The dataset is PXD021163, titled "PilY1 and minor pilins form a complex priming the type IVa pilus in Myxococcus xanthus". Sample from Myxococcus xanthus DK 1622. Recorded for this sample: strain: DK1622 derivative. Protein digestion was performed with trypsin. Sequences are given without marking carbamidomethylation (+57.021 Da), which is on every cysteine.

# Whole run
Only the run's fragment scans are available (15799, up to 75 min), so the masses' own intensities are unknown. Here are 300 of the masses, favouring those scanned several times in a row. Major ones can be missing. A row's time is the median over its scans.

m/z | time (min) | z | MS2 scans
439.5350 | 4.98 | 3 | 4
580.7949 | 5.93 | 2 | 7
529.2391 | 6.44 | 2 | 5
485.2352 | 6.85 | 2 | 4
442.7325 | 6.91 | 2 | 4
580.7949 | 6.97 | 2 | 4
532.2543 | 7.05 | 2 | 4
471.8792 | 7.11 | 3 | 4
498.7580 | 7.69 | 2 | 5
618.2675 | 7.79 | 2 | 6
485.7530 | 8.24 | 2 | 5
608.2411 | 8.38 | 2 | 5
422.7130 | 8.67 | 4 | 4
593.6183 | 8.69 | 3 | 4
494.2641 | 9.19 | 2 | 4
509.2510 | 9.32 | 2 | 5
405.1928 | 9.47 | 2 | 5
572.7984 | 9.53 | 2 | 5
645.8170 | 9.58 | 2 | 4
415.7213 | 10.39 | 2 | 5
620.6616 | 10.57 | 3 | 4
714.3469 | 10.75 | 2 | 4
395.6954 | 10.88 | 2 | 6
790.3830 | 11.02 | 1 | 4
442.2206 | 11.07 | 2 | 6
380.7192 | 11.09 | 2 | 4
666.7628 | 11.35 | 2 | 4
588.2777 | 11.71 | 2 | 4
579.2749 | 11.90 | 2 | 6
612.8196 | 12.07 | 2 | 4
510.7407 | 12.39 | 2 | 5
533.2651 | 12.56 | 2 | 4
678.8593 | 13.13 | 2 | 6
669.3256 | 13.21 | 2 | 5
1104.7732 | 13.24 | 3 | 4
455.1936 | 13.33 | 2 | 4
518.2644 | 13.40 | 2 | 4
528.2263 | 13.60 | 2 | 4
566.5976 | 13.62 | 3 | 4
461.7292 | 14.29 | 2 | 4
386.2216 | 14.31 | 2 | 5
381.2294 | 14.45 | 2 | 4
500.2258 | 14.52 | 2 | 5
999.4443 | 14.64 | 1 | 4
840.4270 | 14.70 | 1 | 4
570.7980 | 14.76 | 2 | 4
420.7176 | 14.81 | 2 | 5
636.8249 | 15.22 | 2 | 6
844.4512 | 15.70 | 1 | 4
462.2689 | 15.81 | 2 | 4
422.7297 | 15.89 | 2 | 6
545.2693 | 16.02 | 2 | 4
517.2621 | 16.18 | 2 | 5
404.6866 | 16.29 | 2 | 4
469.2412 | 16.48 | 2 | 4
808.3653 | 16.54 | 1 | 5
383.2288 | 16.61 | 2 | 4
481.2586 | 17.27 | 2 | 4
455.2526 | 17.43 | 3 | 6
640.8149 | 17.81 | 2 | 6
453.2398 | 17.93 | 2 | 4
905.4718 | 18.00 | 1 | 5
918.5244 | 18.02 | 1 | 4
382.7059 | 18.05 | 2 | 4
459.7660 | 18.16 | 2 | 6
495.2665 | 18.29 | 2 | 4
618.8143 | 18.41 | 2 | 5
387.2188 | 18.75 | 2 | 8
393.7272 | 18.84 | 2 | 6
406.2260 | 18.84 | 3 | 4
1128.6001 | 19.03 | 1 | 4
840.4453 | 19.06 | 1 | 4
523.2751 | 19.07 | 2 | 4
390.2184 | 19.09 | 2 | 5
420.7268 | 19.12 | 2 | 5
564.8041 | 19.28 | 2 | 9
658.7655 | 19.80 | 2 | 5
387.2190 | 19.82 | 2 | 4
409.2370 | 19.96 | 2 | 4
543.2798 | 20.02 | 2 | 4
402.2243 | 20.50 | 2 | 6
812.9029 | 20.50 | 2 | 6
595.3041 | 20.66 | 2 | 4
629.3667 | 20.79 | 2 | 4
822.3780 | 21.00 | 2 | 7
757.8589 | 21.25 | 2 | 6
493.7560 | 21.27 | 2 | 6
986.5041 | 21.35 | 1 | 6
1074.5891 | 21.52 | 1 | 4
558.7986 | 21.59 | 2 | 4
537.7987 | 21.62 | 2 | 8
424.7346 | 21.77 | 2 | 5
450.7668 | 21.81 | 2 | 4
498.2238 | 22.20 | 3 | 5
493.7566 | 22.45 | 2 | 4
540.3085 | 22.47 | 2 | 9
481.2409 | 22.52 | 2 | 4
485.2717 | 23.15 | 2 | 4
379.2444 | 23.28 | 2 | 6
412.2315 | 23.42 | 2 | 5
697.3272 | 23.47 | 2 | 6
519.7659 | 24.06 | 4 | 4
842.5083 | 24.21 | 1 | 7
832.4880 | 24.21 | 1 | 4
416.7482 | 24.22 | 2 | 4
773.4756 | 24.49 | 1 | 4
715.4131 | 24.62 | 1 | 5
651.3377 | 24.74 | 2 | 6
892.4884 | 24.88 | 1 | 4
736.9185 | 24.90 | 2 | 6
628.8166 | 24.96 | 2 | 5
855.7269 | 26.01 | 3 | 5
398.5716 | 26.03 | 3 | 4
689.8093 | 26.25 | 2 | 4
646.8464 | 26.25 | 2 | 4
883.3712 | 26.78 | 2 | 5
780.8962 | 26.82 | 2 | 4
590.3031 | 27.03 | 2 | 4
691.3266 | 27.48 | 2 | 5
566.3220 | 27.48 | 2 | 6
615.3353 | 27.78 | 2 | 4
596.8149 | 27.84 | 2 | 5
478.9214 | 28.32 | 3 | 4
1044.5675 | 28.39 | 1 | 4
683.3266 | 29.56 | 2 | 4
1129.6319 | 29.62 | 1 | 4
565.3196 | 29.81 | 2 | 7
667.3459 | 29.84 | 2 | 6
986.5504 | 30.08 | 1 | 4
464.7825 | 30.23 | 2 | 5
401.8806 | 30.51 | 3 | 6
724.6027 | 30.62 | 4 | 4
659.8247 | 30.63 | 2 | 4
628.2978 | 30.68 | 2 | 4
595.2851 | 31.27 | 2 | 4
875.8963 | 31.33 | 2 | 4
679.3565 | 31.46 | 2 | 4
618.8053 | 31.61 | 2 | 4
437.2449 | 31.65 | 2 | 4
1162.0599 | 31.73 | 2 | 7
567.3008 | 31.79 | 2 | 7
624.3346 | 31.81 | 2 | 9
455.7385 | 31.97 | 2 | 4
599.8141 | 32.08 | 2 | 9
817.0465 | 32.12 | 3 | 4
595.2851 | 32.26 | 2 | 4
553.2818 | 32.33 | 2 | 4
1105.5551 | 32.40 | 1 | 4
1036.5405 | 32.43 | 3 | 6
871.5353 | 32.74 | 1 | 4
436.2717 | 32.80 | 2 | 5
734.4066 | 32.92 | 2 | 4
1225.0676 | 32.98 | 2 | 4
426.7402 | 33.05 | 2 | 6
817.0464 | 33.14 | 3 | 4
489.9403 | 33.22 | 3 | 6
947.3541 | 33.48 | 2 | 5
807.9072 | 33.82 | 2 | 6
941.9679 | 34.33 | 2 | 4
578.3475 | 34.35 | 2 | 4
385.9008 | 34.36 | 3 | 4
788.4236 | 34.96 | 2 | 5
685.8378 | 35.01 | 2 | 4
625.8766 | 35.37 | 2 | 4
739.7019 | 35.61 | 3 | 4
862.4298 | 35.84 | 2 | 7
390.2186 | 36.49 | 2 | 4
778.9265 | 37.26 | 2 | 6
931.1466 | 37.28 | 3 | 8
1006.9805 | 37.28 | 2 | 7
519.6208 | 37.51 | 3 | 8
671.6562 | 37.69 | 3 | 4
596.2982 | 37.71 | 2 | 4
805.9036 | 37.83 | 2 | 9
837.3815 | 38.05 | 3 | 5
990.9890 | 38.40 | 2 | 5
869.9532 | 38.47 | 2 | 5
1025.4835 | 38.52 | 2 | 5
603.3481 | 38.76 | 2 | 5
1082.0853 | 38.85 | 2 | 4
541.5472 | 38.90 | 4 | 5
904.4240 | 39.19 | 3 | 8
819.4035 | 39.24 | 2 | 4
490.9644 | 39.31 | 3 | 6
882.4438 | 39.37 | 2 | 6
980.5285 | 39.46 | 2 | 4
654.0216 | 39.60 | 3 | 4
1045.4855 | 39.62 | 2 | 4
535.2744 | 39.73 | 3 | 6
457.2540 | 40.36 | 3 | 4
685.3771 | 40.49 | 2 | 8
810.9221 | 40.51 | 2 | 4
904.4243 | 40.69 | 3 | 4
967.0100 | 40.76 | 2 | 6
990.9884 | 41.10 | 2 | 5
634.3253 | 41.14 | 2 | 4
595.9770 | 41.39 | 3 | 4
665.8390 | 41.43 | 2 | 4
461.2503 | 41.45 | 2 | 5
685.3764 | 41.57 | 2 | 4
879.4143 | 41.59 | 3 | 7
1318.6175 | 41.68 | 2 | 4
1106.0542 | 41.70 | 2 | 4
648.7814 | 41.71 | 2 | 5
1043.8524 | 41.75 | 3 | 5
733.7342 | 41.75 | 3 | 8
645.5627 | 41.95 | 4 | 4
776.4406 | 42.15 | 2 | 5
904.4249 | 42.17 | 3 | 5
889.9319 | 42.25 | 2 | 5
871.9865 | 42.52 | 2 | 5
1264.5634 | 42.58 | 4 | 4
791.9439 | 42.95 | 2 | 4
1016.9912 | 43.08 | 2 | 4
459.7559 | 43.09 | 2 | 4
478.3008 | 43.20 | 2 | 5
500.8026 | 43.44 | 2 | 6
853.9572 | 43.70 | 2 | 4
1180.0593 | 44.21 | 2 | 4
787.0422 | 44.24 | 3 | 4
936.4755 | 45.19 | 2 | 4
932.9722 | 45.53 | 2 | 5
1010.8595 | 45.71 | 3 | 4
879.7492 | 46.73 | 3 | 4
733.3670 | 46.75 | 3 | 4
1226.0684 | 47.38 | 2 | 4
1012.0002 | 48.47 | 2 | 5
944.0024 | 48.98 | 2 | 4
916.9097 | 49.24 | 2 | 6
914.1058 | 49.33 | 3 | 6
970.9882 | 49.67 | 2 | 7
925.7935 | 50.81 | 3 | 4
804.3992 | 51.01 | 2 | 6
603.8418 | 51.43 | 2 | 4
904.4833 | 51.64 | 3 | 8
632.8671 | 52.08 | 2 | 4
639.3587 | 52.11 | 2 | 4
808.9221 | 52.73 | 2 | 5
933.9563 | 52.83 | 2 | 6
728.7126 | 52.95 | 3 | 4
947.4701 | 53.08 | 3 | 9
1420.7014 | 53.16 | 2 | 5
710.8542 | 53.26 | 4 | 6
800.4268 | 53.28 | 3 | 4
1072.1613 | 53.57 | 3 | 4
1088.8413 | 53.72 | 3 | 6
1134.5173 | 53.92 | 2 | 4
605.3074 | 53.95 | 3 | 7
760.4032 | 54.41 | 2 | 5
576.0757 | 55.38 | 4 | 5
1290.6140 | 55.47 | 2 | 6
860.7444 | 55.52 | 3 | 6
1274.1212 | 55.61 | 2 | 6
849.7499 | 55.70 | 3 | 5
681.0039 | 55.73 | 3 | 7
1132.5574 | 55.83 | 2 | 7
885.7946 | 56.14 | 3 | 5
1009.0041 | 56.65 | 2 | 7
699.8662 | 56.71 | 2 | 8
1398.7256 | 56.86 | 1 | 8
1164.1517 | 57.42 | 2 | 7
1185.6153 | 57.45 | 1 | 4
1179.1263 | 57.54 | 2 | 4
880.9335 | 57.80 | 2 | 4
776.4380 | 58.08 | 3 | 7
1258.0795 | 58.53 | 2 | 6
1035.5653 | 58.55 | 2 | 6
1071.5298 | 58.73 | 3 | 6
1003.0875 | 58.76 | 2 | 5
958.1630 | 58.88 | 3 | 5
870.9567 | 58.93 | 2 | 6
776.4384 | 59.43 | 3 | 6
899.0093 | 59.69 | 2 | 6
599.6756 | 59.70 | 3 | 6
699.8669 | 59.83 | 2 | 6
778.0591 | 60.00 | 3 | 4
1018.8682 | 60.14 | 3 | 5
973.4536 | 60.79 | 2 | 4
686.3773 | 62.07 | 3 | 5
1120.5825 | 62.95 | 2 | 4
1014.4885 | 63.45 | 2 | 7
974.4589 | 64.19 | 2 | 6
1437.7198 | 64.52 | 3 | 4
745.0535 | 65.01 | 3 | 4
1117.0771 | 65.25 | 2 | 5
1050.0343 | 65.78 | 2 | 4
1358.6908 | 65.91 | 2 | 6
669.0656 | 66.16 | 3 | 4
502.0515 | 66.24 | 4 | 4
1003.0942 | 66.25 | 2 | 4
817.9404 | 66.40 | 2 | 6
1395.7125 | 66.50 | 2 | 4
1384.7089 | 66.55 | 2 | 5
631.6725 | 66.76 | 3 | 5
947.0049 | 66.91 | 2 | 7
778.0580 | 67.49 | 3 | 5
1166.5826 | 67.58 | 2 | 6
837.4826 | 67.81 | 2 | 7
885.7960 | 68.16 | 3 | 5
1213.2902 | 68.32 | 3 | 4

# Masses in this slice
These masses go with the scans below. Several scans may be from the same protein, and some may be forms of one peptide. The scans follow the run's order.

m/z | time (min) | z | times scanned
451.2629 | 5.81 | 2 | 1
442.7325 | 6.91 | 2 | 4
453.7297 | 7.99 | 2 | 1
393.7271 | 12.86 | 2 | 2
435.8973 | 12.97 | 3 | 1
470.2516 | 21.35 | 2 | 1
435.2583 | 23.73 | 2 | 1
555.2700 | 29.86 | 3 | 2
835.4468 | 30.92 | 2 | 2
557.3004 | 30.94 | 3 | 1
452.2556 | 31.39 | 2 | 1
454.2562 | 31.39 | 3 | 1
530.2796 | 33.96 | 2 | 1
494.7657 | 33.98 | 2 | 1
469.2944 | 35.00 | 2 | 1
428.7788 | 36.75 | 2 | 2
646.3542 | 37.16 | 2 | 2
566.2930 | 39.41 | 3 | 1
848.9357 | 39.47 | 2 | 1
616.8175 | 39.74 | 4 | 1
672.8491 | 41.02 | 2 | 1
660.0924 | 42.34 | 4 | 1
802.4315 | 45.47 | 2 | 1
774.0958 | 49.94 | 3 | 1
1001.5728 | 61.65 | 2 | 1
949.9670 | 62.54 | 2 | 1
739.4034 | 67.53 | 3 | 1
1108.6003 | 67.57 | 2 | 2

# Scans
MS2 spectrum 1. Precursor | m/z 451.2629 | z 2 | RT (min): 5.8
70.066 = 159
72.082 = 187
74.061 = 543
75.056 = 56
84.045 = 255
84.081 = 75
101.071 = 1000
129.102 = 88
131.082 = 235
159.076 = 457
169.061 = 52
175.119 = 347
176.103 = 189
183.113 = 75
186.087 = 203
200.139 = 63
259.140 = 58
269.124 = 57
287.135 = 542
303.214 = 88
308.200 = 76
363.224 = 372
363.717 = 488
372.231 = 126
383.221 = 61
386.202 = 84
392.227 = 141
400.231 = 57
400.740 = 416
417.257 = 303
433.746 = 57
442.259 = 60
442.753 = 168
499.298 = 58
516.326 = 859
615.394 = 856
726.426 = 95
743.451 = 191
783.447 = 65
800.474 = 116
Peptide: ASGAVVRGGK
Match confidence: moderate
Other candidates: AGSAVVRGGK (very weak)
Explained peaks (first sequence):
imm V: 72.08
imm K-NH3: 84.08
y1-H2O: 129.10
a2: 131.08
b2: 159.08
a4: 259.14
b4-H2O: 269.12
b4: 287.14
y6++: 308.20
y8-NH3++: 363.72
y8++: 372.23
b5: 386.20
y4-NH3: 400.23
y4: 417.26
prec-H2O++: 442.26
prec-NH3++: 442.75
y5-NH3: 499.30
y5: 516.33
y6: 615.39
y8-NH3: 726.43
y8: 743.45

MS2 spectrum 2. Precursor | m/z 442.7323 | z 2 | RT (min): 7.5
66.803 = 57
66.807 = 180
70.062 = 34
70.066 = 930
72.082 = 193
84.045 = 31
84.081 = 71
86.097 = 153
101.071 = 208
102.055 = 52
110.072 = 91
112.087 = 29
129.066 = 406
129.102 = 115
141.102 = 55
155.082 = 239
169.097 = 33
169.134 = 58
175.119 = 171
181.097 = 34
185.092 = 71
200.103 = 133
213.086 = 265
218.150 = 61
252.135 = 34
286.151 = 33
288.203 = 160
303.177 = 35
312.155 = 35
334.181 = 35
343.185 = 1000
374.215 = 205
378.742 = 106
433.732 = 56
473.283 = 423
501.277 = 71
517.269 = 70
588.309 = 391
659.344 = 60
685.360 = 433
Peptide: AGAPDVAQR
Match confidence: very strong
From: Uncharacterized protein (MXAN_0804, Q1DE56)
Explained peaks:
imm P: 70.07
imm V: 72.08
imm Q-NH3: 84.05
a2: 101.07
imm R-NH3: 112.09
b2: 129.07
internal AP-CO: 141.10
internal AP: 169.10
y1: 175.12
internal PD-CO: 185.09
b3: 200.10
internal PD: 213.09
y2-NH3: 286.15
y2: 303.18
internal PDV: 312.16
y6-H2O++: 334.18
y6++: 343.19
y3: 374.22
prec-H2O++: 433.73
y4: 473.28
y5: 588.31
y6: 685.36

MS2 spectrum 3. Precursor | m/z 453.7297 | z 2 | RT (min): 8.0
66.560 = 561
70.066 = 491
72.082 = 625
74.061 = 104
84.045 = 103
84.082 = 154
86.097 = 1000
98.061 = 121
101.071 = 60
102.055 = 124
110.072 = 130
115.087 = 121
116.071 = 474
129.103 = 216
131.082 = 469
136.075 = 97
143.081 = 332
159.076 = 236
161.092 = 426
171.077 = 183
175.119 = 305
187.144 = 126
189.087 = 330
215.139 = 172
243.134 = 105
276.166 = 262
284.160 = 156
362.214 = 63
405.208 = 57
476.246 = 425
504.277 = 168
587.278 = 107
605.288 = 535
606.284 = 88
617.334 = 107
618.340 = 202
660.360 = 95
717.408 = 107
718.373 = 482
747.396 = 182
Peptide: STLEDVSR
Match confidence: very strong
From: ABC transporter, permease protein (MXAN_6766, Q1CXI9)
Explained peaks:
imm V: 72.08
imm T: 74.06
imm E-H2O: 84.05
imm L/I: 86.10
imm E: 102.06
a2: 161.09
b2-H2O: 171.08
y1: 175.12
internal TL-CO: 187.14
b2: 189.09
internal TL: 215.14
internal LE: 243.13
b3-H2O: 284.16
y4: 476.25
y5-H2O: 587.28
y5: 605.29
y6: 718.37

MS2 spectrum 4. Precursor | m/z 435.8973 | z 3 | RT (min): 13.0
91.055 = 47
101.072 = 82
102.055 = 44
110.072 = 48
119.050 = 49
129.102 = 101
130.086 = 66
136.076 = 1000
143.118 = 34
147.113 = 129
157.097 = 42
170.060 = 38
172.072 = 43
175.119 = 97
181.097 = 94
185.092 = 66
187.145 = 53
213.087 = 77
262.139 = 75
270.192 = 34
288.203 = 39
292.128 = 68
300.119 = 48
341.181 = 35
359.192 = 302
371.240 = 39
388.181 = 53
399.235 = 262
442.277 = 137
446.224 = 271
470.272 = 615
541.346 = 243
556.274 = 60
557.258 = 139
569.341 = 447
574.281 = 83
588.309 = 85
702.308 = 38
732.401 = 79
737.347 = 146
Peptide: RIEAVYQSPDK
Match confidence: very strong
From: Peptidyl-dipeptidase Dcp (dcp, Q1DA16)
Explained peaks:
imm Q: 101.07
imm E: 102.06
y1-H2O: 129.10
y1-NH3: 130.09
imm Y: 136.08
y1: 147.11
internal SP-CO: 157.10
internal SP: 185.09
internal PD: 213.09
y2: 262.14
b2: 270.19
internal YQ: 292.13
internal SPD: 300.12
y3-H2O: 341.18
y3: 359.19
a3: 371.24
b3: 399.24
a4: 442.28
y4: 446.22
b4: 470.27
a5: 541.35
y5-H2O: 556.27
y5-NH3: 557.26
b5: 569.34
y5: 574.28
b6: 732.40
y6: 737.35

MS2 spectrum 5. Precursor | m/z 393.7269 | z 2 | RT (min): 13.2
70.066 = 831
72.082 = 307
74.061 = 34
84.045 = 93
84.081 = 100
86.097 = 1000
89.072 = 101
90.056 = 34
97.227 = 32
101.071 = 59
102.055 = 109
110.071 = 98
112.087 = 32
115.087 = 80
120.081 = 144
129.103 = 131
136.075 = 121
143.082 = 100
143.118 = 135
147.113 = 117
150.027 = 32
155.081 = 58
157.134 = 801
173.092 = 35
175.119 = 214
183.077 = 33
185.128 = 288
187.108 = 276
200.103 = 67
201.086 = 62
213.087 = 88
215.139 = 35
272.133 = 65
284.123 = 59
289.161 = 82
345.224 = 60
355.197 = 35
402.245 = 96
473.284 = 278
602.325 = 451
Peptide: ALEAINR
Match confidence: very strong
From: Inner membrane protein YqiK (MXAN_3571, Q1D6G2)
Explained peaks:
imm E-H2O: 84.05
imm L/I: 86.10
imm E: 102.06
imm R-NH3: 112.09
a2: 157.13
internal EA-CO: 173.09
y1: 175.12
internal EA-H2O: 183.08
b2: 185.13
internal EA: 201.09
y2-NH3: 272.13
y2: 289.16
y3: 402.25
y4: 473.28
y5: 602.33

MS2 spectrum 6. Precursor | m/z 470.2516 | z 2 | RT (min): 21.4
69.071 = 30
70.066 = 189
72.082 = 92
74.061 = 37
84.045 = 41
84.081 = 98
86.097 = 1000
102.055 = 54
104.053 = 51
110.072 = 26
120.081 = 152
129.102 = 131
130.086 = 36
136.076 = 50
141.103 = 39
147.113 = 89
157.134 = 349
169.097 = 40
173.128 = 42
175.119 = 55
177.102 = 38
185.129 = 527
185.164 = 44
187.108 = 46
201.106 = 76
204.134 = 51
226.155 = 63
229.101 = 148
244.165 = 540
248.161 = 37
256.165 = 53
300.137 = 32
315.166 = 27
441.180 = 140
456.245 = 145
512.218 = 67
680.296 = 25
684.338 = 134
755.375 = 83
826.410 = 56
Peptide: IAAPMPDPK
Match confidence: very strong
From: Uncharacterized protein (MXAN_0875, Q1DDY7)
Explained peaks:
imm P: 70.07
imm K-NH3: 84.08
imm L/I: 86.10
imm M: 104.05
y1-H2O: 129.10
y1-NH3: 130.09
internal AP-CO: 141.10
y1: 147.11
a2: 157.13
internal AP: 169.10
b2: 185.13
internal PM-CO: 201.11
y2-H2O: 226.16
internal PM: 229.10
y2: 244.17
b3: 256.17
internal APM: 300.14
internal PMPD: 441.18
y4: 456.25
y6: 684.34
y7: 755.38
y8: 826.41

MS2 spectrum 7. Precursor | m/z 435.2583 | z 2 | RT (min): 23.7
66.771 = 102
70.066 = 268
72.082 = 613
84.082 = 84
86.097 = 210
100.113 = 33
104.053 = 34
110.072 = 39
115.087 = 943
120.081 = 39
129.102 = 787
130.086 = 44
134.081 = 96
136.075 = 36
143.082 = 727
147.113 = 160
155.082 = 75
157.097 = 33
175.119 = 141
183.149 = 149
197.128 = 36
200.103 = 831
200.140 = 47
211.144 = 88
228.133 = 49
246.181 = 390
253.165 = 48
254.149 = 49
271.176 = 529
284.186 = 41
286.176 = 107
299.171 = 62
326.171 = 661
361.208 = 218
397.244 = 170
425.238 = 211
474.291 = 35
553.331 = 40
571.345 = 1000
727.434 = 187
Peptide: AAGVPIDVK
Match confidence: very strong
From: Phospholipase/carboxylesterase family protein (MXAN_5251, Q1D1S0)
Explained peaks:
imm P: 70.07
imm V: 72.08
imm K-NH3: 84.08
imm L/I: 86.10
a2: 115.09
y1-H2O: 129.10
y1-NH3: 130.09
b2: 143.08
y1: 147.11
internal GV: 157.10
internal PI-CO: 183.15
internal VP: 197.13
b3: 200.10
internal PI: 211.14
internal AGV: 228.13
y2: 246.18
internal GVP: 254.15
a4: 271.18
y5++: 286.18
b4: 299.17
internal PID: 326.17
y3: 361.21
internal VPID: 425.24
y4: 474.29
y5-H2O: 553.33
y5: 571.35
y7: 727.43

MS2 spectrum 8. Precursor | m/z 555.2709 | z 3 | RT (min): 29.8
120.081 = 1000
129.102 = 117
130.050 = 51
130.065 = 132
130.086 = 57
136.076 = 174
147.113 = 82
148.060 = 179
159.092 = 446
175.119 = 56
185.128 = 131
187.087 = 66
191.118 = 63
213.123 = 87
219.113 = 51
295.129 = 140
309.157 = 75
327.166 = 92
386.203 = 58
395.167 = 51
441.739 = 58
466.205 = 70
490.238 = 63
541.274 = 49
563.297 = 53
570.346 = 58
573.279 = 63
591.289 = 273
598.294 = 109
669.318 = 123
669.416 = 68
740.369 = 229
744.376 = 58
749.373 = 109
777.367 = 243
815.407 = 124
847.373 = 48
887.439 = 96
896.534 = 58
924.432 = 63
Peptide: REGFTWFAAGHEQK
Match confidence: very strong
From: Phospholipase/carboxylesterase family protein (MXAN_5251, Q1D1S0)
Explained peaks:
imm F: 120.08
y1-H2O: 129.10
y1-NH3: 130.09
y1: 147.11
imm W: 159.09
internal FA-CO: 191.12
internal FA: 219.11
y3-H2O: 386.20
internal HEQ: 395.17
b4: 490.24
y4: 541.27
a5: 563.30
b5-H2O: 573.28
b5: 591.29
y5: 598.29
y7: 740.37
a6: 749.37
b6: 777.37
y8: 887.44
b7: 924.43

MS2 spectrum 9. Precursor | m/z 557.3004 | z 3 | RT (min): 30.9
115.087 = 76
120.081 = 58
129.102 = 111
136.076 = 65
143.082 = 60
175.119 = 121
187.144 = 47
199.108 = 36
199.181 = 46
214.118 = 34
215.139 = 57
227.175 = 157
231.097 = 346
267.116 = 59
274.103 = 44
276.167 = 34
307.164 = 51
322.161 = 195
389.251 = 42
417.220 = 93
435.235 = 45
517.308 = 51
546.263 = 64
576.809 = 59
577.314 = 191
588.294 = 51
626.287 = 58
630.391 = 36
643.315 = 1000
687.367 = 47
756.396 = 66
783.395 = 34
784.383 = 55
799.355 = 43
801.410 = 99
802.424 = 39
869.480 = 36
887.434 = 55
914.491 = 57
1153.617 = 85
Peptide: ITGTTNVNLIPENQR
Match confidence: very strong
From: Flp pilus assembly protein CpaB (MXAN_4652, Q1D3F5)
Explained peaks:
y1: 175.12
a2: 187.14
internal LI-CO: 199.18
internal NV: 214.12
b2: 215.14
internal LI: 227.18
y5++: 322.16
y3: 417.22
y4: 546.26
b6: 588.29
y5-NH3: 626.29
y5: 643.32
b7: 687.37
y6: 756.40
b8-H2O: 783.40
b8-NH3: 784.38
b8: 801.41
y7: 869.48
b9: 914.49

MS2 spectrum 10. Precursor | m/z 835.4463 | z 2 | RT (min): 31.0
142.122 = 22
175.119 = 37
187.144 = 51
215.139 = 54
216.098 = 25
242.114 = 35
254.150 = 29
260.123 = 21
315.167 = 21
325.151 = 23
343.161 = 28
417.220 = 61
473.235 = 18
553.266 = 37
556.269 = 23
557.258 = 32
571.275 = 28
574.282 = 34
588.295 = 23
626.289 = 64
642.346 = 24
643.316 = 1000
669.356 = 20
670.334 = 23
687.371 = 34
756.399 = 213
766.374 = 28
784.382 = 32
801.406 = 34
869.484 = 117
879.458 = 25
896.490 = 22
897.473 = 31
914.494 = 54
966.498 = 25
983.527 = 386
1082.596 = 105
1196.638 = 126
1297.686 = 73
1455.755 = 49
Same neutral mass as scan 9, at another charge and at about the same time. Shared peaks include scan 9's b7, b8, b9, y1, y3, y5, y6 and y7.
Peptide: ITGTTNVNLIPENQR
Match confidence: very strong
From: Flp pilus assembly protein CpaB (MXAN_4652, Q1D3F5)
Explained peaks:
y1: 175.12
a2: 187.14
b2: 215.14
internal TN: 216.10
internal TGT-H2O: 242.11
b3-H2O: 254.15
internal TGT: 260.12
internal TNV: 315.17
y3: 417.22
b6-NH3: 571.28
b6: 588.30
y5-NH3: 626.29
y5: 643.32
b7-H2O: 669.36
b7-NH3: 670.33
b7: 687.37
y6: 756.40
b8-NH3: 784.38
b8: 801.41
y7: 869.48
b9-H2O: 896.49
b9-NH3: 897.47
b9: 914.49
y8-NH3: 966.50
y8: 983.53
y9: 1082.60
y10: 1196.64
y11: 1297.69
y13: 1455.76

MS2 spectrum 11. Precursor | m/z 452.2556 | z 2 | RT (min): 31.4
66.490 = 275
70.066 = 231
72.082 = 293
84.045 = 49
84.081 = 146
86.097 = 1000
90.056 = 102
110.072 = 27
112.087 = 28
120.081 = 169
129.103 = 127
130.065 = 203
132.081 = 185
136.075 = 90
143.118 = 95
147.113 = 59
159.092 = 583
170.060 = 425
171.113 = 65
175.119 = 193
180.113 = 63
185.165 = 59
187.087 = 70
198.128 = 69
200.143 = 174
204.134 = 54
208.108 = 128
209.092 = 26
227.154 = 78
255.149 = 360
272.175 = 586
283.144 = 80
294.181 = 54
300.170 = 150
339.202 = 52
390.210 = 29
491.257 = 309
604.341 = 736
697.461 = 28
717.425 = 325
Peptide: WLITNTR
Match confidence: weak
Other candidates: WIITNTR (weak)
From: Peptidyl-dipeptidase Dcp (dcp, Q1DA16)
Explained peaks (first sequence):
imm L/I: 86.10
imm R-NH3: 112.09
imm W: 159.09
y1: 175.12
a2: 272.18
b2: 300.17
y3: 390.21
y4: 491.26
y5: 604.34
y6: 717.43

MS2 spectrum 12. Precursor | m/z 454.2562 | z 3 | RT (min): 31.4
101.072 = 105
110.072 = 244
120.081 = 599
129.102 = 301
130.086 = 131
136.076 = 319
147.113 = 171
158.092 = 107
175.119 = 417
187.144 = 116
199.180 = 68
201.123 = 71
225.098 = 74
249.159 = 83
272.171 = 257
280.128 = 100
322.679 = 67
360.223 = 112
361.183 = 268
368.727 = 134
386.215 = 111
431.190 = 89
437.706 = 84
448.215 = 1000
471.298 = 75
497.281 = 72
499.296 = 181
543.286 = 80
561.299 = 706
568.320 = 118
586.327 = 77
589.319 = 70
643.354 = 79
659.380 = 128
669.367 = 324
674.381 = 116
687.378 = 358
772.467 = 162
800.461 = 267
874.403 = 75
Peptide: GRATISTLLSGER
Match confidence: very strong
From: Flp pilus assembly protein CpaB (MXAN_4652, Q1D3F5)
Explained peaks:
y1-NH3: 158.09
y1: 175.12
internal IS: 201.12
y3: 361.18
b4: 386.22
y4-NH3: 431.19
y4: 448.22
b5: 499.30
y5-H2O: 543.29
y5: 561.30
b6-H2O: 568.32
b6: 586.33
a7: 659.38
b7-H2O: 669.37
y6: 674.38
b7: 687.38
a8: 772.47
b8: 800.46

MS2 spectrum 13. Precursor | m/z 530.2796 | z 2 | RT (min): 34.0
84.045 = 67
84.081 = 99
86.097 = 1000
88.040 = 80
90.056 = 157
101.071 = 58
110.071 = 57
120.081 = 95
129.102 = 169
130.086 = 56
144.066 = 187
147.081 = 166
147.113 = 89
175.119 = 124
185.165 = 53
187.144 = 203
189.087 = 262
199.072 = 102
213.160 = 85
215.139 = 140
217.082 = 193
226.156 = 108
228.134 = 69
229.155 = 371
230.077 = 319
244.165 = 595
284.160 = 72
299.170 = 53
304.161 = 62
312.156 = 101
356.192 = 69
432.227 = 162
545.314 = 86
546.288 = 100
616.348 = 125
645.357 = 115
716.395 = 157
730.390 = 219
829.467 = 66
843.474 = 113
Peptide: DTLNALGMPK
Match confidence: very strong
From: Peptidyl-dipeptidase Dcp (dcp, Q1DA16)
Explained peaks:
imm K-NH3: 84.08
imm L/I: 86.10
a1: 88.04
y1-H2O: 129.10
y1-NH3: 130.09
y1: 147.11
internal TL-CO: 187.14
a2: 189.09
b2-H2O: 199.07
internal TL: 215.14
b2: 217.08
y2-H2O: 226.16
internal LN: 228.13
y2: 244.17
internal LNA: 299.17
b3-H2O: 312.16
internal NALG: 356.19
y4: 432.23
y5: 545.31
y6: 616.35
y7: 730.39
y8: 843.47

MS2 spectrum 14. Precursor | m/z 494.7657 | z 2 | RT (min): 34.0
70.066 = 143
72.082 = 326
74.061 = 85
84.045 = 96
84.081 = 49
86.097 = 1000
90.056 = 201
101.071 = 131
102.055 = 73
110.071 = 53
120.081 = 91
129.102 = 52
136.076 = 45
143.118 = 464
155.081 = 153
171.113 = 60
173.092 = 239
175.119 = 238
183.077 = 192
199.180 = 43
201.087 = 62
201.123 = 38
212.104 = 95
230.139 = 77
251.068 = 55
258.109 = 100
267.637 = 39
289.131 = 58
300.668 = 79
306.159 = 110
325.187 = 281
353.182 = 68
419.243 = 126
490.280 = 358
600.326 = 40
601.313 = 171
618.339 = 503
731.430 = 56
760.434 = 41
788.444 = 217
Peptide: EAGIQALMR
Match confidence: very strong
From: Peptidyl-dipeptidase Dcp (dcp, Q1DA16)
Explained peaks:
imm E-H2O: 84.05
imm L/I: 86.10
imm Q: 101.07
a1: 102.06
internal GI-CO: 143.12
internal GI: 171.11
a2: 173.09
y1: 175.12
b2-H2O: 183.08
b2: 201.09
b3: 258.11
y2-NH3: 289.13
y2: 306.16
b4-H2O: 353.18
y3: 419.24
y4: 490.28
y5-NH3: 601.31
y5: 618.34
y7: 788.44

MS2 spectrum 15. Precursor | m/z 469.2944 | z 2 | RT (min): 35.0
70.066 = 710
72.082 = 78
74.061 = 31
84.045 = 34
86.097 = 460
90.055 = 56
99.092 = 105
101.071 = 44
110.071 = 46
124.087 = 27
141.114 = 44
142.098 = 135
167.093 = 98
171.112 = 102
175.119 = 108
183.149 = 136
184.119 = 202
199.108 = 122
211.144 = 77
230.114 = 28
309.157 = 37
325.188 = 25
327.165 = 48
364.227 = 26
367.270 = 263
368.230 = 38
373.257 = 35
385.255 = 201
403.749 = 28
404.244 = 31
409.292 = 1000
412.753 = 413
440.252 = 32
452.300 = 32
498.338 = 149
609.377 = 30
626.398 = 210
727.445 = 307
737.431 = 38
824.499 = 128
Peptide: LPTQLPLR
Match confidence: very strong
From: Uncharacterized protein (MXAN_0804, Q1DE56)
Explained peaks:
imm P: 70.07
imm T: 74.06
imm Q-NH3: 84.05
imm L/I: 86.10
imm Q: 101.07
internal PT-CO: 171.11
y1: 175.12
a2: 183.15
internal PT: 199.11
b2: 211.14
internal TQ: 230.11
internal PTQ-H2O: 309.16
internal PTQ: 327.17
y6++: 364.23
y3-NH3: 368.23
y3: 385.26
y7-H2O++: 403.75
y7-NH3++: 404.24
y7++: 412.75
b4: 440.25
y4: 498.34
y5-NH3: 609.38
y5: 626.40
y6: 727.45
y7: 824.50

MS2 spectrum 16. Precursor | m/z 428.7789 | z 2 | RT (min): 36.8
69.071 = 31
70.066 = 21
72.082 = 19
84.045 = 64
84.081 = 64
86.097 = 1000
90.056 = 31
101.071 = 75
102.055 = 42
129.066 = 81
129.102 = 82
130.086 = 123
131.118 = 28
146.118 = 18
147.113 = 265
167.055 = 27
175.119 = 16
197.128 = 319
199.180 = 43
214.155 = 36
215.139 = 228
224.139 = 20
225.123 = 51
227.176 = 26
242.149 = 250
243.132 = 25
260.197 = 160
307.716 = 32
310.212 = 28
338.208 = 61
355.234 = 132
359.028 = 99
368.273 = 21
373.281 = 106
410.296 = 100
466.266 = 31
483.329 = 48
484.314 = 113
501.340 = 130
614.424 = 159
Peptide: EIIQIIK
Match confidence: very strong
From: Flp pilus assembly protein CpaB (MXAN_4652, Q1D3F5)
Explained peaks:
imm E-H2O: 84.05
imm K-NH3: 84.08
imm L/I: 86.10
imm Q: 101.07
a1: 102.06
y1-H2O: 129.10
y1-NH3: 130.09
y1: 147.11
internal II-CO: 199.18
internal IQ-CO: 214.16
a2: 215.14
b2-H2O: 225.12
internal II: 227.18
internal IQ: 242.15
b2: 243.13
y2: 260.20
y5++: 307.72
b3-H2O: 338.21
internal IIQ: 355.23
y3: 373.28
b4-H2O: 466.27
y4-H2O: 483.33
y4-NH3: 484.31
y4: 501.34
y5: 614.42

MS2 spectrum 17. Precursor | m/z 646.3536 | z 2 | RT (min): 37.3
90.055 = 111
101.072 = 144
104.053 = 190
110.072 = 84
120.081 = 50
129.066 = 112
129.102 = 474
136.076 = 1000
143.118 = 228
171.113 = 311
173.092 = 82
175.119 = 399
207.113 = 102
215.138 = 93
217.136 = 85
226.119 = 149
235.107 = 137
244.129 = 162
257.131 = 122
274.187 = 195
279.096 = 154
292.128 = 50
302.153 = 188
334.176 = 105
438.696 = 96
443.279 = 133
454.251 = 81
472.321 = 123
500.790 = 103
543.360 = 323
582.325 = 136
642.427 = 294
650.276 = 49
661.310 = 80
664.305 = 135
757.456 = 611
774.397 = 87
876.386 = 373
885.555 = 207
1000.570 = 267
Peptide: GAYDKDVAALLR
Match confidence: very strong
From: Peptidyl-dipeptidase Dcp (dcp, Q1DA16)
Explained peaks:
a2: 101.07
b2: 129.07
imm Y: 136.08
internal VA-CO: 143.12
internal VA: 171.11
y1: 175.12
internal AY-CO: 207.11
internal AY: 235.11
internal DK: 244.13
internal YD: 279.10
b3: 292.13
y8++: 443.28
y4: 472.32
y9++: 500.79
y5: 543.36
y10++: 582.33
y6: 642.43
b6: 650.28
y7: 757.46
y8: 885.56
y9: 1000.57

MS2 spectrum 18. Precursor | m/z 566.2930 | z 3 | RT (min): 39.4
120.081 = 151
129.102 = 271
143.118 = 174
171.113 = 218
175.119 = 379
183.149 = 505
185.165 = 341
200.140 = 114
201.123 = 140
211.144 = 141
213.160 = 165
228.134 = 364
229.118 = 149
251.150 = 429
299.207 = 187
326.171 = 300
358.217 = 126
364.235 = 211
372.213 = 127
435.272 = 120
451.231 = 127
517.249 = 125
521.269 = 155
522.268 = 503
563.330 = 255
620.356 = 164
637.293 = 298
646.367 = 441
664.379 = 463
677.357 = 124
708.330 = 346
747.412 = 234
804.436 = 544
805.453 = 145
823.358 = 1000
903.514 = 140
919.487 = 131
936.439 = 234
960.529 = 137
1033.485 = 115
Peptide: LHLAGATPIDADAFER
Match confidence: very strong
From: Peptidyl-dipeptidase Dcp (dcp, Q1DA16)
Explained peaks:
imm F: 120.08
y1: 175.12
internal PI-CO: 183.15
internal ID-CO: 201.12
internal PI: 211.14
internal ID: 229.12
b2: 251.15
internal PID: 326.17
b3: 364.24
b8-H2O++: 372.21
b4: 435.27
y3: 451.23
y9++: 517.25
y4: 522.27
b6: 563.33
y5: 637.29
b7-H2O: 646.37
b7: 664.38
y6: 708.33
y7: 823.36
y8: 936.44
y9: 1033.49
Probable co-eluting peptide: VAGVGPTLFGGR/2 at m/z 565.82, with b2 171.11, b3 228.13, y7 747.41, y8 804.44, y10 960.53

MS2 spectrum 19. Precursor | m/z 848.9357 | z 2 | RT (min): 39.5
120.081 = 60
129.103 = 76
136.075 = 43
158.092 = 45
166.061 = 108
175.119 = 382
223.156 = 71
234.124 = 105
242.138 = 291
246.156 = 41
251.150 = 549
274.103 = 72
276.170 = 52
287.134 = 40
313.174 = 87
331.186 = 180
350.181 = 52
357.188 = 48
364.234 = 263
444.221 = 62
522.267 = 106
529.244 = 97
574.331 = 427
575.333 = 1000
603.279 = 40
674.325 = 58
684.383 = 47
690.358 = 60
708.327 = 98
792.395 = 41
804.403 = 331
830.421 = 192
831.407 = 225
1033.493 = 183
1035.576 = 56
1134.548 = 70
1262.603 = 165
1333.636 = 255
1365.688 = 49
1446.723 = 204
Same neutral mass as scan 18, in a different charge state and at about the same time. Shared peaks include that scan's b2, b3, y1, y4, y6 and y9.
Peptide: LHLAGATPIDADAFER
Match confidence: very strong
From: Peptidyl-dipeptidase Dcp (dcp, Q1DA16)
Explained peaks:
imm F: 120.08
y1-NH3: 158.09
y1: 175.12
a2: 223.16
b2: 251.15
y2-NH3: 287.13
b3: 364.23
y4: 522.27
y6: 708.33
y15++: 792.40
y9: 1033.49
y10: 1134.55
y12: 1262.60
y13: 1333.64
y14: 1446.72

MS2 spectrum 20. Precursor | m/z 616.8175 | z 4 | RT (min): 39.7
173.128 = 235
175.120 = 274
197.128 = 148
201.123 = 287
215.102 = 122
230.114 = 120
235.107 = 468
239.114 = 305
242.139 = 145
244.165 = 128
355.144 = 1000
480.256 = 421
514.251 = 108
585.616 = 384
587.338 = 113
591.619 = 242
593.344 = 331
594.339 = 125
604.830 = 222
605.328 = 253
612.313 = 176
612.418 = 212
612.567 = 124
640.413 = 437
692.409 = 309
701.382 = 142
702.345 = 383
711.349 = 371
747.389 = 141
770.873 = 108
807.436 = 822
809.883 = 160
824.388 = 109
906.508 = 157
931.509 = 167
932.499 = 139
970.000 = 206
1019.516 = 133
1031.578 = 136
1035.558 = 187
Peptide: HTTSVGGWIRPNDHVDVIGTFR
Match confidence: strong
From: Flp pilus assembly protein CpaB (MXAN_4652, Q1D3F5)
Explained peaks:
y1: 175.12
internal VD: 215.10
b2: 239.11
y4: 480.26
b16+++: 591.62
y5: 593.34
prec-H2O++++: 612.31
prec-NH3++++: 612.57
y6: 692.41
b13-H2O++: 702.35
b13++: 711.35
b14-H2O++: 770.87
y7: 807.44
y8: 906.51
y17++: 970.00

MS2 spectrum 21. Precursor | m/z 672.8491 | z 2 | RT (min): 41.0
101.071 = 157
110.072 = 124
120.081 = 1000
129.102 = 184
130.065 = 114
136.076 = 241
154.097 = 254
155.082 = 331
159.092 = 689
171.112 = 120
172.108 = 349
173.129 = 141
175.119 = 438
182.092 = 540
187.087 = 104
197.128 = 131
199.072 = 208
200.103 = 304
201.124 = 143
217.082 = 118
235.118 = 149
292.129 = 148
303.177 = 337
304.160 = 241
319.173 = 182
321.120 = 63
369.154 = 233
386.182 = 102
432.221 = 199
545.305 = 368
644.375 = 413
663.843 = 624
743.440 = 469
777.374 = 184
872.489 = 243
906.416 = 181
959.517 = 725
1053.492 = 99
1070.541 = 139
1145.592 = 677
Peptide: QAWSEVVLEGAR
Match confidence: very strong
From: Uncharacterized protein (MXAN_0804, Q1DE56)
Explained peaks:
a1: 101.07
imm W: 159.09
a2: 172.11
y1: 175.12
b2-H2O: 182.09
internal SE-H2O: 199.07
b2: 200.10
internal SE: 217.08
y3: 303.18
b3-NH3: 369.15
b3: 386.18
y4: 432.22
y5: 545.31
y6: 644.38
prec-H2O++: 663.84
y7: 743.44
y8: 872.49
y9: 959.52
y10: 1145.59

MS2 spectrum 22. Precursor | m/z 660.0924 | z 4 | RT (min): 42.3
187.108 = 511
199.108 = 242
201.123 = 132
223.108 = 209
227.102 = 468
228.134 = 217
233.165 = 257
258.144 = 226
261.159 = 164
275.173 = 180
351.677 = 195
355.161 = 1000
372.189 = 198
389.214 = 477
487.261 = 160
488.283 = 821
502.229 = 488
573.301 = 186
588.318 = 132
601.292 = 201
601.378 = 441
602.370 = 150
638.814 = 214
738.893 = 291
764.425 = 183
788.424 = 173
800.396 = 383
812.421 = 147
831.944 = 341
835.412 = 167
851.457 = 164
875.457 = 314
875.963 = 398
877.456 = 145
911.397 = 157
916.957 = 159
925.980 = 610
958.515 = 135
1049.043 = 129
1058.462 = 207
Peptide: SVPEQFVTSSVVRPDSASYIVNQK
Match confidence: very strong
From: Flp pilus assembly protein CpaB (MXAN_4652, Q1D3F5)
Explained peaks:
b2: 187.11
internal PE-CO: 199.11
internal VT: 201.12
internal PE: 227.10
y2-NH3: 258.14
y2: 275.17
internal PEQ: 355.16
y3-NH3: 372.19
y3: 389.21
y4: 488.28
internal PEQF: 502.23
internal PEQFV: 601.29
y13++: 738.89
y6: 764.43
y14++: 788.42
y15++: 831.94
y7: 851.46
y16++: 875.46
y16++ isotope: 875.96
y17++: 925.98
y19++: 1049.04

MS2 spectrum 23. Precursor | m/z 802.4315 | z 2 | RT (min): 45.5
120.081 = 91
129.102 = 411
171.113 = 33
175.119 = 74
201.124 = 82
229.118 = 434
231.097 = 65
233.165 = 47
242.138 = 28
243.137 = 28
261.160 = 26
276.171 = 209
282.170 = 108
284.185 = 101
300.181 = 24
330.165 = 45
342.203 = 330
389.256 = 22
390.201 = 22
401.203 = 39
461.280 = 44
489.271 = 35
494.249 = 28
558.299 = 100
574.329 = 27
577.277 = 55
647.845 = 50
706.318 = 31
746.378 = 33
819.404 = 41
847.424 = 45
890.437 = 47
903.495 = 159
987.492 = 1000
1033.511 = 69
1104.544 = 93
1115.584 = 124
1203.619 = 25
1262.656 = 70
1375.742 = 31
Peptide: VELFKPALEAAMER
Match confidence: very strong
From: Peptidyl-dipeptidase Dcp (dcp, Q1DA16)
Explained peaks:
imm F: 120.08
y1: 175.12
a2: 201.12
b2: 229.12
internal LF-CO: 233.17
internal LF: 261.16
internal FK: 276.17
b3: 342.20
internal LFK: 389.26
internal ELF: 390.20
y7-H2O++: 401.20
b4: 489.27
y9++: 494.25
y10++: 558.30
y5: 577.28
y6: 706.32
y7: 819.40
y8: 890.44
y9: 987.49
y10: 1115.58
y11: 1262.66
y12: 1375.74

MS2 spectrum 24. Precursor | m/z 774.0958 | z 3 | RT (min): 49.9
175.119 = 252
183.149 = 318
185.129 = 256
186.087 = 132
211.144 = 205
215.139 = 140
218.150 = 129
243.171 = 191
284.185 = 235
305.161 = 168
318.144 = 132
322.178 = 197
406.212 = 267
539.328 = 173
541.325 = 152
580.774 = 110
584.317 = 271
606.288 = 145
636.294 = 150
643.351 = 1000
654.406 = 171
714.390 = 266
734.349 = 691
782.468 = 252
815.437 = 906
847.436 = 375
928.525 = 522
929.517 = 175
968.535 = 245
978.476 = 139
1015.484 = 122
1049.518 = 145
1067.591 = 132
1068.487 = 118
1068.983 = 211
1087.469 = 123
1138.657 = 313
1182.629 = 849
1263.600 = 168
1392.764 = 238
Peptide: RVWVLQGEVDPIITAPQTAAR
Match confidence: very strong
From: Phospholipase/carboxylesterase family protein (MXAN_5251, Q1D1S0)
Explained peaks:
y1: 175.12
internal PI-CO: 183.15
internal QG: 186.09
internal PI: 211.14
internal IT: 215.14
y6++: 322.18
b4: 541.33
y6: 643.35
b5: 654.41
y7: 714.39
b6: 782.47
y8: 815.44
y9: 928.53
b8: 968.54
b9: 1067.59
y11: 1138.66
b10: 1182.63
b12: 1392.76

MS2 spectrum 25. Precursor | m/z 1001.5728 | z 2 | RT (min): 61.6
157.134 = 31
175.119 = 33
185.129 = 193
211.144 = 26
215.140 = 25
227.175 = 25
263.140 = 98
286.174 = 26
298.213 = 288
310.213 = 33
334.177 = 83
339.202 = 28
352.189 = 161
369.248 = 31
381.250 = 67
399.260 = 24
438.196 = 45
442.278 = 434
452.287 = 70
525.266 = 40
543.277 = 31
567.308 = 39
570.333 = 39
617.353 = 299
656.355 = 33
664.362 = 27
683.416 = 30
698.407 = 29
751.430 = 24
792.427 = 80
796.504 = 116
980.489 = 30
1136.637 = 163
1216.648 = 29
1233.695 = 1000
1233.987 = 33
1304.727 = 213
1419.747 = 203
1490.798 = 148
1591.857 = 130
Peptide: ALLLTADAPPQDILQPLGR
Match confidence: very strong
From: Uncharacterized protein (MXAN_0804, Q1DE56)
Explained peaks:
a2: 157.13
y1: 175.12
b2: 185.13
internal PL: 211.14
internal LT: 215.14
internal LL: 227.18
internal LTA: 286.17
b3: 298.21
internal LQP: 339.20
internal LLTA: 399.26
internal PPQD: 438.20
y4: 442.28
internal ILQP: 452.29
y5: 570.33
y11++: 617.35
internal PPQDIL: 664.36
y6: 683.42
b7: 698.41
b8-H2O: 751.43
y7: 796.50
y10: 1136.64
y11: 1233.70
y12: 1304.73
y13: 1419.75
y14: 1490.80
y15: 1591.86

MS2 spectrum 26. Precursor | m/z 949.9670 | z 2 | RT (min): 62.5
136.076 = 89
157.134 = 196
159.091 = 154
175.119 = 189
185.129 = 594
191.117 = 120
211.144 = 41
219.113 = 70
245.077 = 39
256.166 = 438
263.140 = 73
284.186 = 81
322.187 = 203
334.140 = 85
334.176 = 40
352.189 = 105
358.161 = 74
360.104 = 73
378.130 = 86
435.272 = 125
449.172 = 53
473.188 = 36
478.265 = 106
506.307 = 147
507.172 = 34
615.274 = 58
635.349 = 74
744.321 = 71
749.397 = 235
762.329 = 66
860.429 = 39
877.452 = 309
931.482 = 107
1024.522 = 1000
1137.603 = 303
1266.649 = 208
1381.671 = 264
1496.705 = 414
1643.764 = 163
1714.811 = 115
Peptide: LAAFDDEIFQNEALFR
Match confidence: very strong
From: Peptidyl-dipeptidase Dcp (dcp, Q1DA16)
Explained peaks:
a2: 157.13
y1: 175.12
b2: 185.13
internal AF-CO: 191.12
internal AF: 219.11
internal DE: 245.08
b3: 256.17
y2: 322.19
internal AFD: 334.14
internal DEI: 358.16
internal DDE: 360.10
internal FDD: 378.13
y3: 435.27
internal DDEI: 473.19
y4: 506.31
internal FDDE: 507.17
b6-H2O: 615.27
y5: 635.35
b7-H2O: 744.32
y6: 749.40
b7: 762.33
y7-NH3: 860.43
y7: 877.45
y8: 1024.52
y9: 1137.60
y10: 1266.65
y11: 1381.67
y12: 1496.71
y13: 1643.76
y14: 1714.81

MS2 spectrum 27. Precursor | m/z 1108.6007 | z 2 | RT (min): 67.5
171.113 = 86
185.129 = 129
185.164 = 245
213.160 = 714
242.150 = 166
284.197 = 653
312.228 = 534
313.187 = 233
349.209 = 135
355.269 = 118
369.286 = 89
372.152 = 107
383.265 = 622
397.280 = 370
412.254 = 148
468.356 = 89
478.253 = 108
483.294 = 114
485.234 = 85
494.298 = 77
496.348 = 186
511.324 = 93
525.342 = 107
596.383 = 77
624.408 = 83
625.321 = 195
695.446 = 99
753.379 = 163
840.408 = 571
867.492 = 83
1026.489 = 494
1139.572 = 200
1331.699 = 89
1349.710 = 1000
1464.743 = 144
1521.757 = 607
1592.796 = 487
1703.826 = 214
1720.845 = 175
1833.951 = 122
Peptide: VLVALQAGDPLLWSQFETTK
Match confidence: very strong
From: Flp pilus assembly protein CpaB (MXAN_4652, Q1D3F5)
Explained peaks:
internal VA: 171.11
internal AL: 185.13
a2: 185.16
b2: 213.16
internal LQ: 242.15
internal LVA: 284.20
b3: 312.23
internal ALQ: 313.19
y3: 349.21
a4: 355.27
internal QAGD: 372.15
b4: 383.27
internal LVAL: 397.28
internal VALQ: 412.25
a5: 468.36
y4: 478.25
b5: 496.35
b6: 624.41
y5: 625.32
b7: 695.45
y6: 753.38
y7: 840.41
b9: 867.49
y8: 1026.49
y9: 1139.57
y11-H2O: 1331.70
y11: 1349.71
y12: 1464.74
y13: 1521.76
y14: 1592.80
y15-NH3: 1703.83
y15: 1720.85
y16: 1833.95

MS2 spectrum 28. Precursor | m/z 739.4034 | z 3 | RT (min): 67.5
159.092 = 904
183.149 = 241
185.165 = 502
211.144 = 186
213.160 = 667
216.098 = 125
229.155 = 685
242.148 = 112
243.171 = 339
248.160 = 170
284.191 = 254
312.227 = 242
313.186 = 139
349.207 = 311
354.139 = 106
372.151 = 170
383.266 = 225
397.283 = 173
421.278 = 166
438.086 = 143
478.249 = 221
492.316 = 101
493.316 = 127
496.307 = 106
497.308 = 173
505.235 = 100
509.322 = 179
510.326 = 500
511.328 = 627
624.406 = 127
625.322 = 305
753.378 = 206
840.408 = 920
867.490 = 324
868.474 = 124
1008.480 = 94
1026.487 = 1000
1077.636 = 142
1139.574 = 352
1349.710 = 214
Same neutral mass as scan 27, at another charge and at about the same time. The peaks in common include that scan's y3, y4, y5, y6, y7, y8, y9 and y11.
Peptide: VLVALQAGDPLLWSQFETTK
Match confidence: very strong
From: Flp pilus assembly protein CpaB (MXAN_4652, Q1D3F5)
Explained peaks:
imm W: 159.09
internal PL-CO: 183.15
a2: 185.17
internal PL: 211.14
b2: 213.16
internal SQ: 216.10
internal LQ: 242.15
y2: 248.16
b3: 312.23
internal ALQ: 313.19
y3: 349.21
internal QAGD: 372.15
b4: 383.27
internal LVAL: 397.28
y4: 478.25
y8-NH3++: 505.24
b6: 624.41
y5: 625.32
y6: 753.38
y7: 840.41
b9: 867.49
y8-H2O: 1008.48
y8: 1026.49
b11: 1077.64
y9: 1139.57
y11: 1349.71

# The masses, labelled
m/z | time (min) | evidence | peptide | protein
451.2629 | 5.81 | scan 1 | ASGAVVRGGK (uncertain) | -
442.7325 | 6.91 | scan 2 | AGAPDVAQR | Uncharacterized protein (Q1DE56)
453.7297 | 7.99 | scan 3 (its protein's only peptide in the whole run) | STLEDVSR | ABC transporter, permease protein (Q1CXI9) (rests on one peptide)
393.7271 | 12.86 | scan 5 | ALEAINR | Inner membrane protein YqiK (Q1D6G2)
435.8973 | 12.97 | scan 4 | RIEAVYQSPDK | dcp
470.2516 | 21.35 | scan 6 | IAAPMPDPK | Uncharacterized protein (Q1DDY7)
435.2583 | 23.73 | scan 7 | AAGVPIDVK | Phospholipase/carboxylesterase family protein (Q1D1S0)
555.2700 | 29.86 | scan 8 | REGFTWFAAGHEQK | Phospholipase/carboxylesterase family protein (Q1D1S0)
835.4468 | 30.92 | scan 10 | ITGTTNVNLIPENQR | Flp pilus assembly protein CpaB (Q1D3F5)
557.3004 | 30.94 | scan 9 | ITGTTNVNLIPENQR | Flp pilus assembly protein CpaB (Q1D3F5)
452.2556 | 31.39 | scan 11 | WLITNTR (I or L uncertain) | dcp
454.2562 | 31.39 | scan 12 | GRATISTLLSGER | Flp pilus assembly protein CpaB (Q1D3F5)
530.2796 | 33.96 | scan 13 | DTLNALGMPK | dcp
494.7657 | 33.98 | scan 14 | EAGIQALMR | dcp
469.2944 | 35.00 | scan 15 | LPTQLPLR | Uncharacterized protein (Q1DE56)
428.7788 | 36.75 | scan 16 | EIIQIIK | Flp pilus assembly protein CpaB (Q1D3F5)
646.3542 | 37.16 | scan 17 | GAYDKDVAALLR | dcp
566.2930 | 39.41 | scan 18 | LHLAGATPIDADAFER | dcp
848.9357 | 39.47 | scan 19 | LHLAGATPIDADAFER | dcp
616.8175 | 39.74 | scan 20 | HTTSVGGWIRPNDHVDVIGTFR | Flp pilus assembly protein CpaB (Q1D3F5)
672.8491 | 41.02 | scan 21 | QAWSEVVLEGAR | Uncharacterized protein (Q1DE56)
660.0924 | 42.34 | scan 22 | SVPEQFVTSSVVRPDSASYIVNQK | Flp pilus assembly protein CpaB (Q1D3F5)
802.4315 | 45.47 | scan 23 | VELFKPALEAAMER | dcp
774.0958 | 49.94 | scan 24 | RVWVLQGEVDPIITAPQTAAR | Phospholipase/carboxylesterase family protein (Q1D1S0)
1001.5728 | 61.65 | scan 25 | ALLLTADAPPQDILQPLGR | Uncharacterized protein (Q1DE56)
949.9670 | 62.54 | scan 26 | LAAFDDEIFQNEALFR | dcp
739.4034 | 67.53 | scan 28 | VLVALQAGDPLLWSQFETTK | Flp pilus assembly protein CpaB (Q1D3F5)
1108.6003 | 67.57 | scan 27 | VLVALQAGDPLLWSQFETTK | Flp pilus assembly protein CpaB (Q1D3F5)

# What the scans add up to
- Scans 2, 15, 21 and 25: 4 peptides of Uncharacterized protein (MXAN_0804, Q1DE56). These scans cover residues 107-118, 266-274, 284-291 and 599-617 of its 630 residues.
- Scans 4, 11, 13, 14, 17, 18, 19, 23 and 26: 8 peptides of Peptidyl-dipeptidase Dcp (dcp, Q1DA16). These scans cover residues 69-82, 143-169, 261-267, 606-631, 677-688 and 711-719 of its 737 residues.
- Scans 7, 8 and 24: 3 peptides of Phospholipase/carboxylesterase family protein (MXAN_5251, Q1D1S0). These scans cover residues 89-102, 181-201 and 207-215 of its 246 residues.
- Scans 9, 10, 12, 16, 20, 22, 27 and 28: 6 peptides of Flp pilus assembly protein CpaB (MXAN_4652, Q1D3F5). These scans cover residues 64-107, 129-150, 174-188, 231-243 and 253-259 of its 271 residues.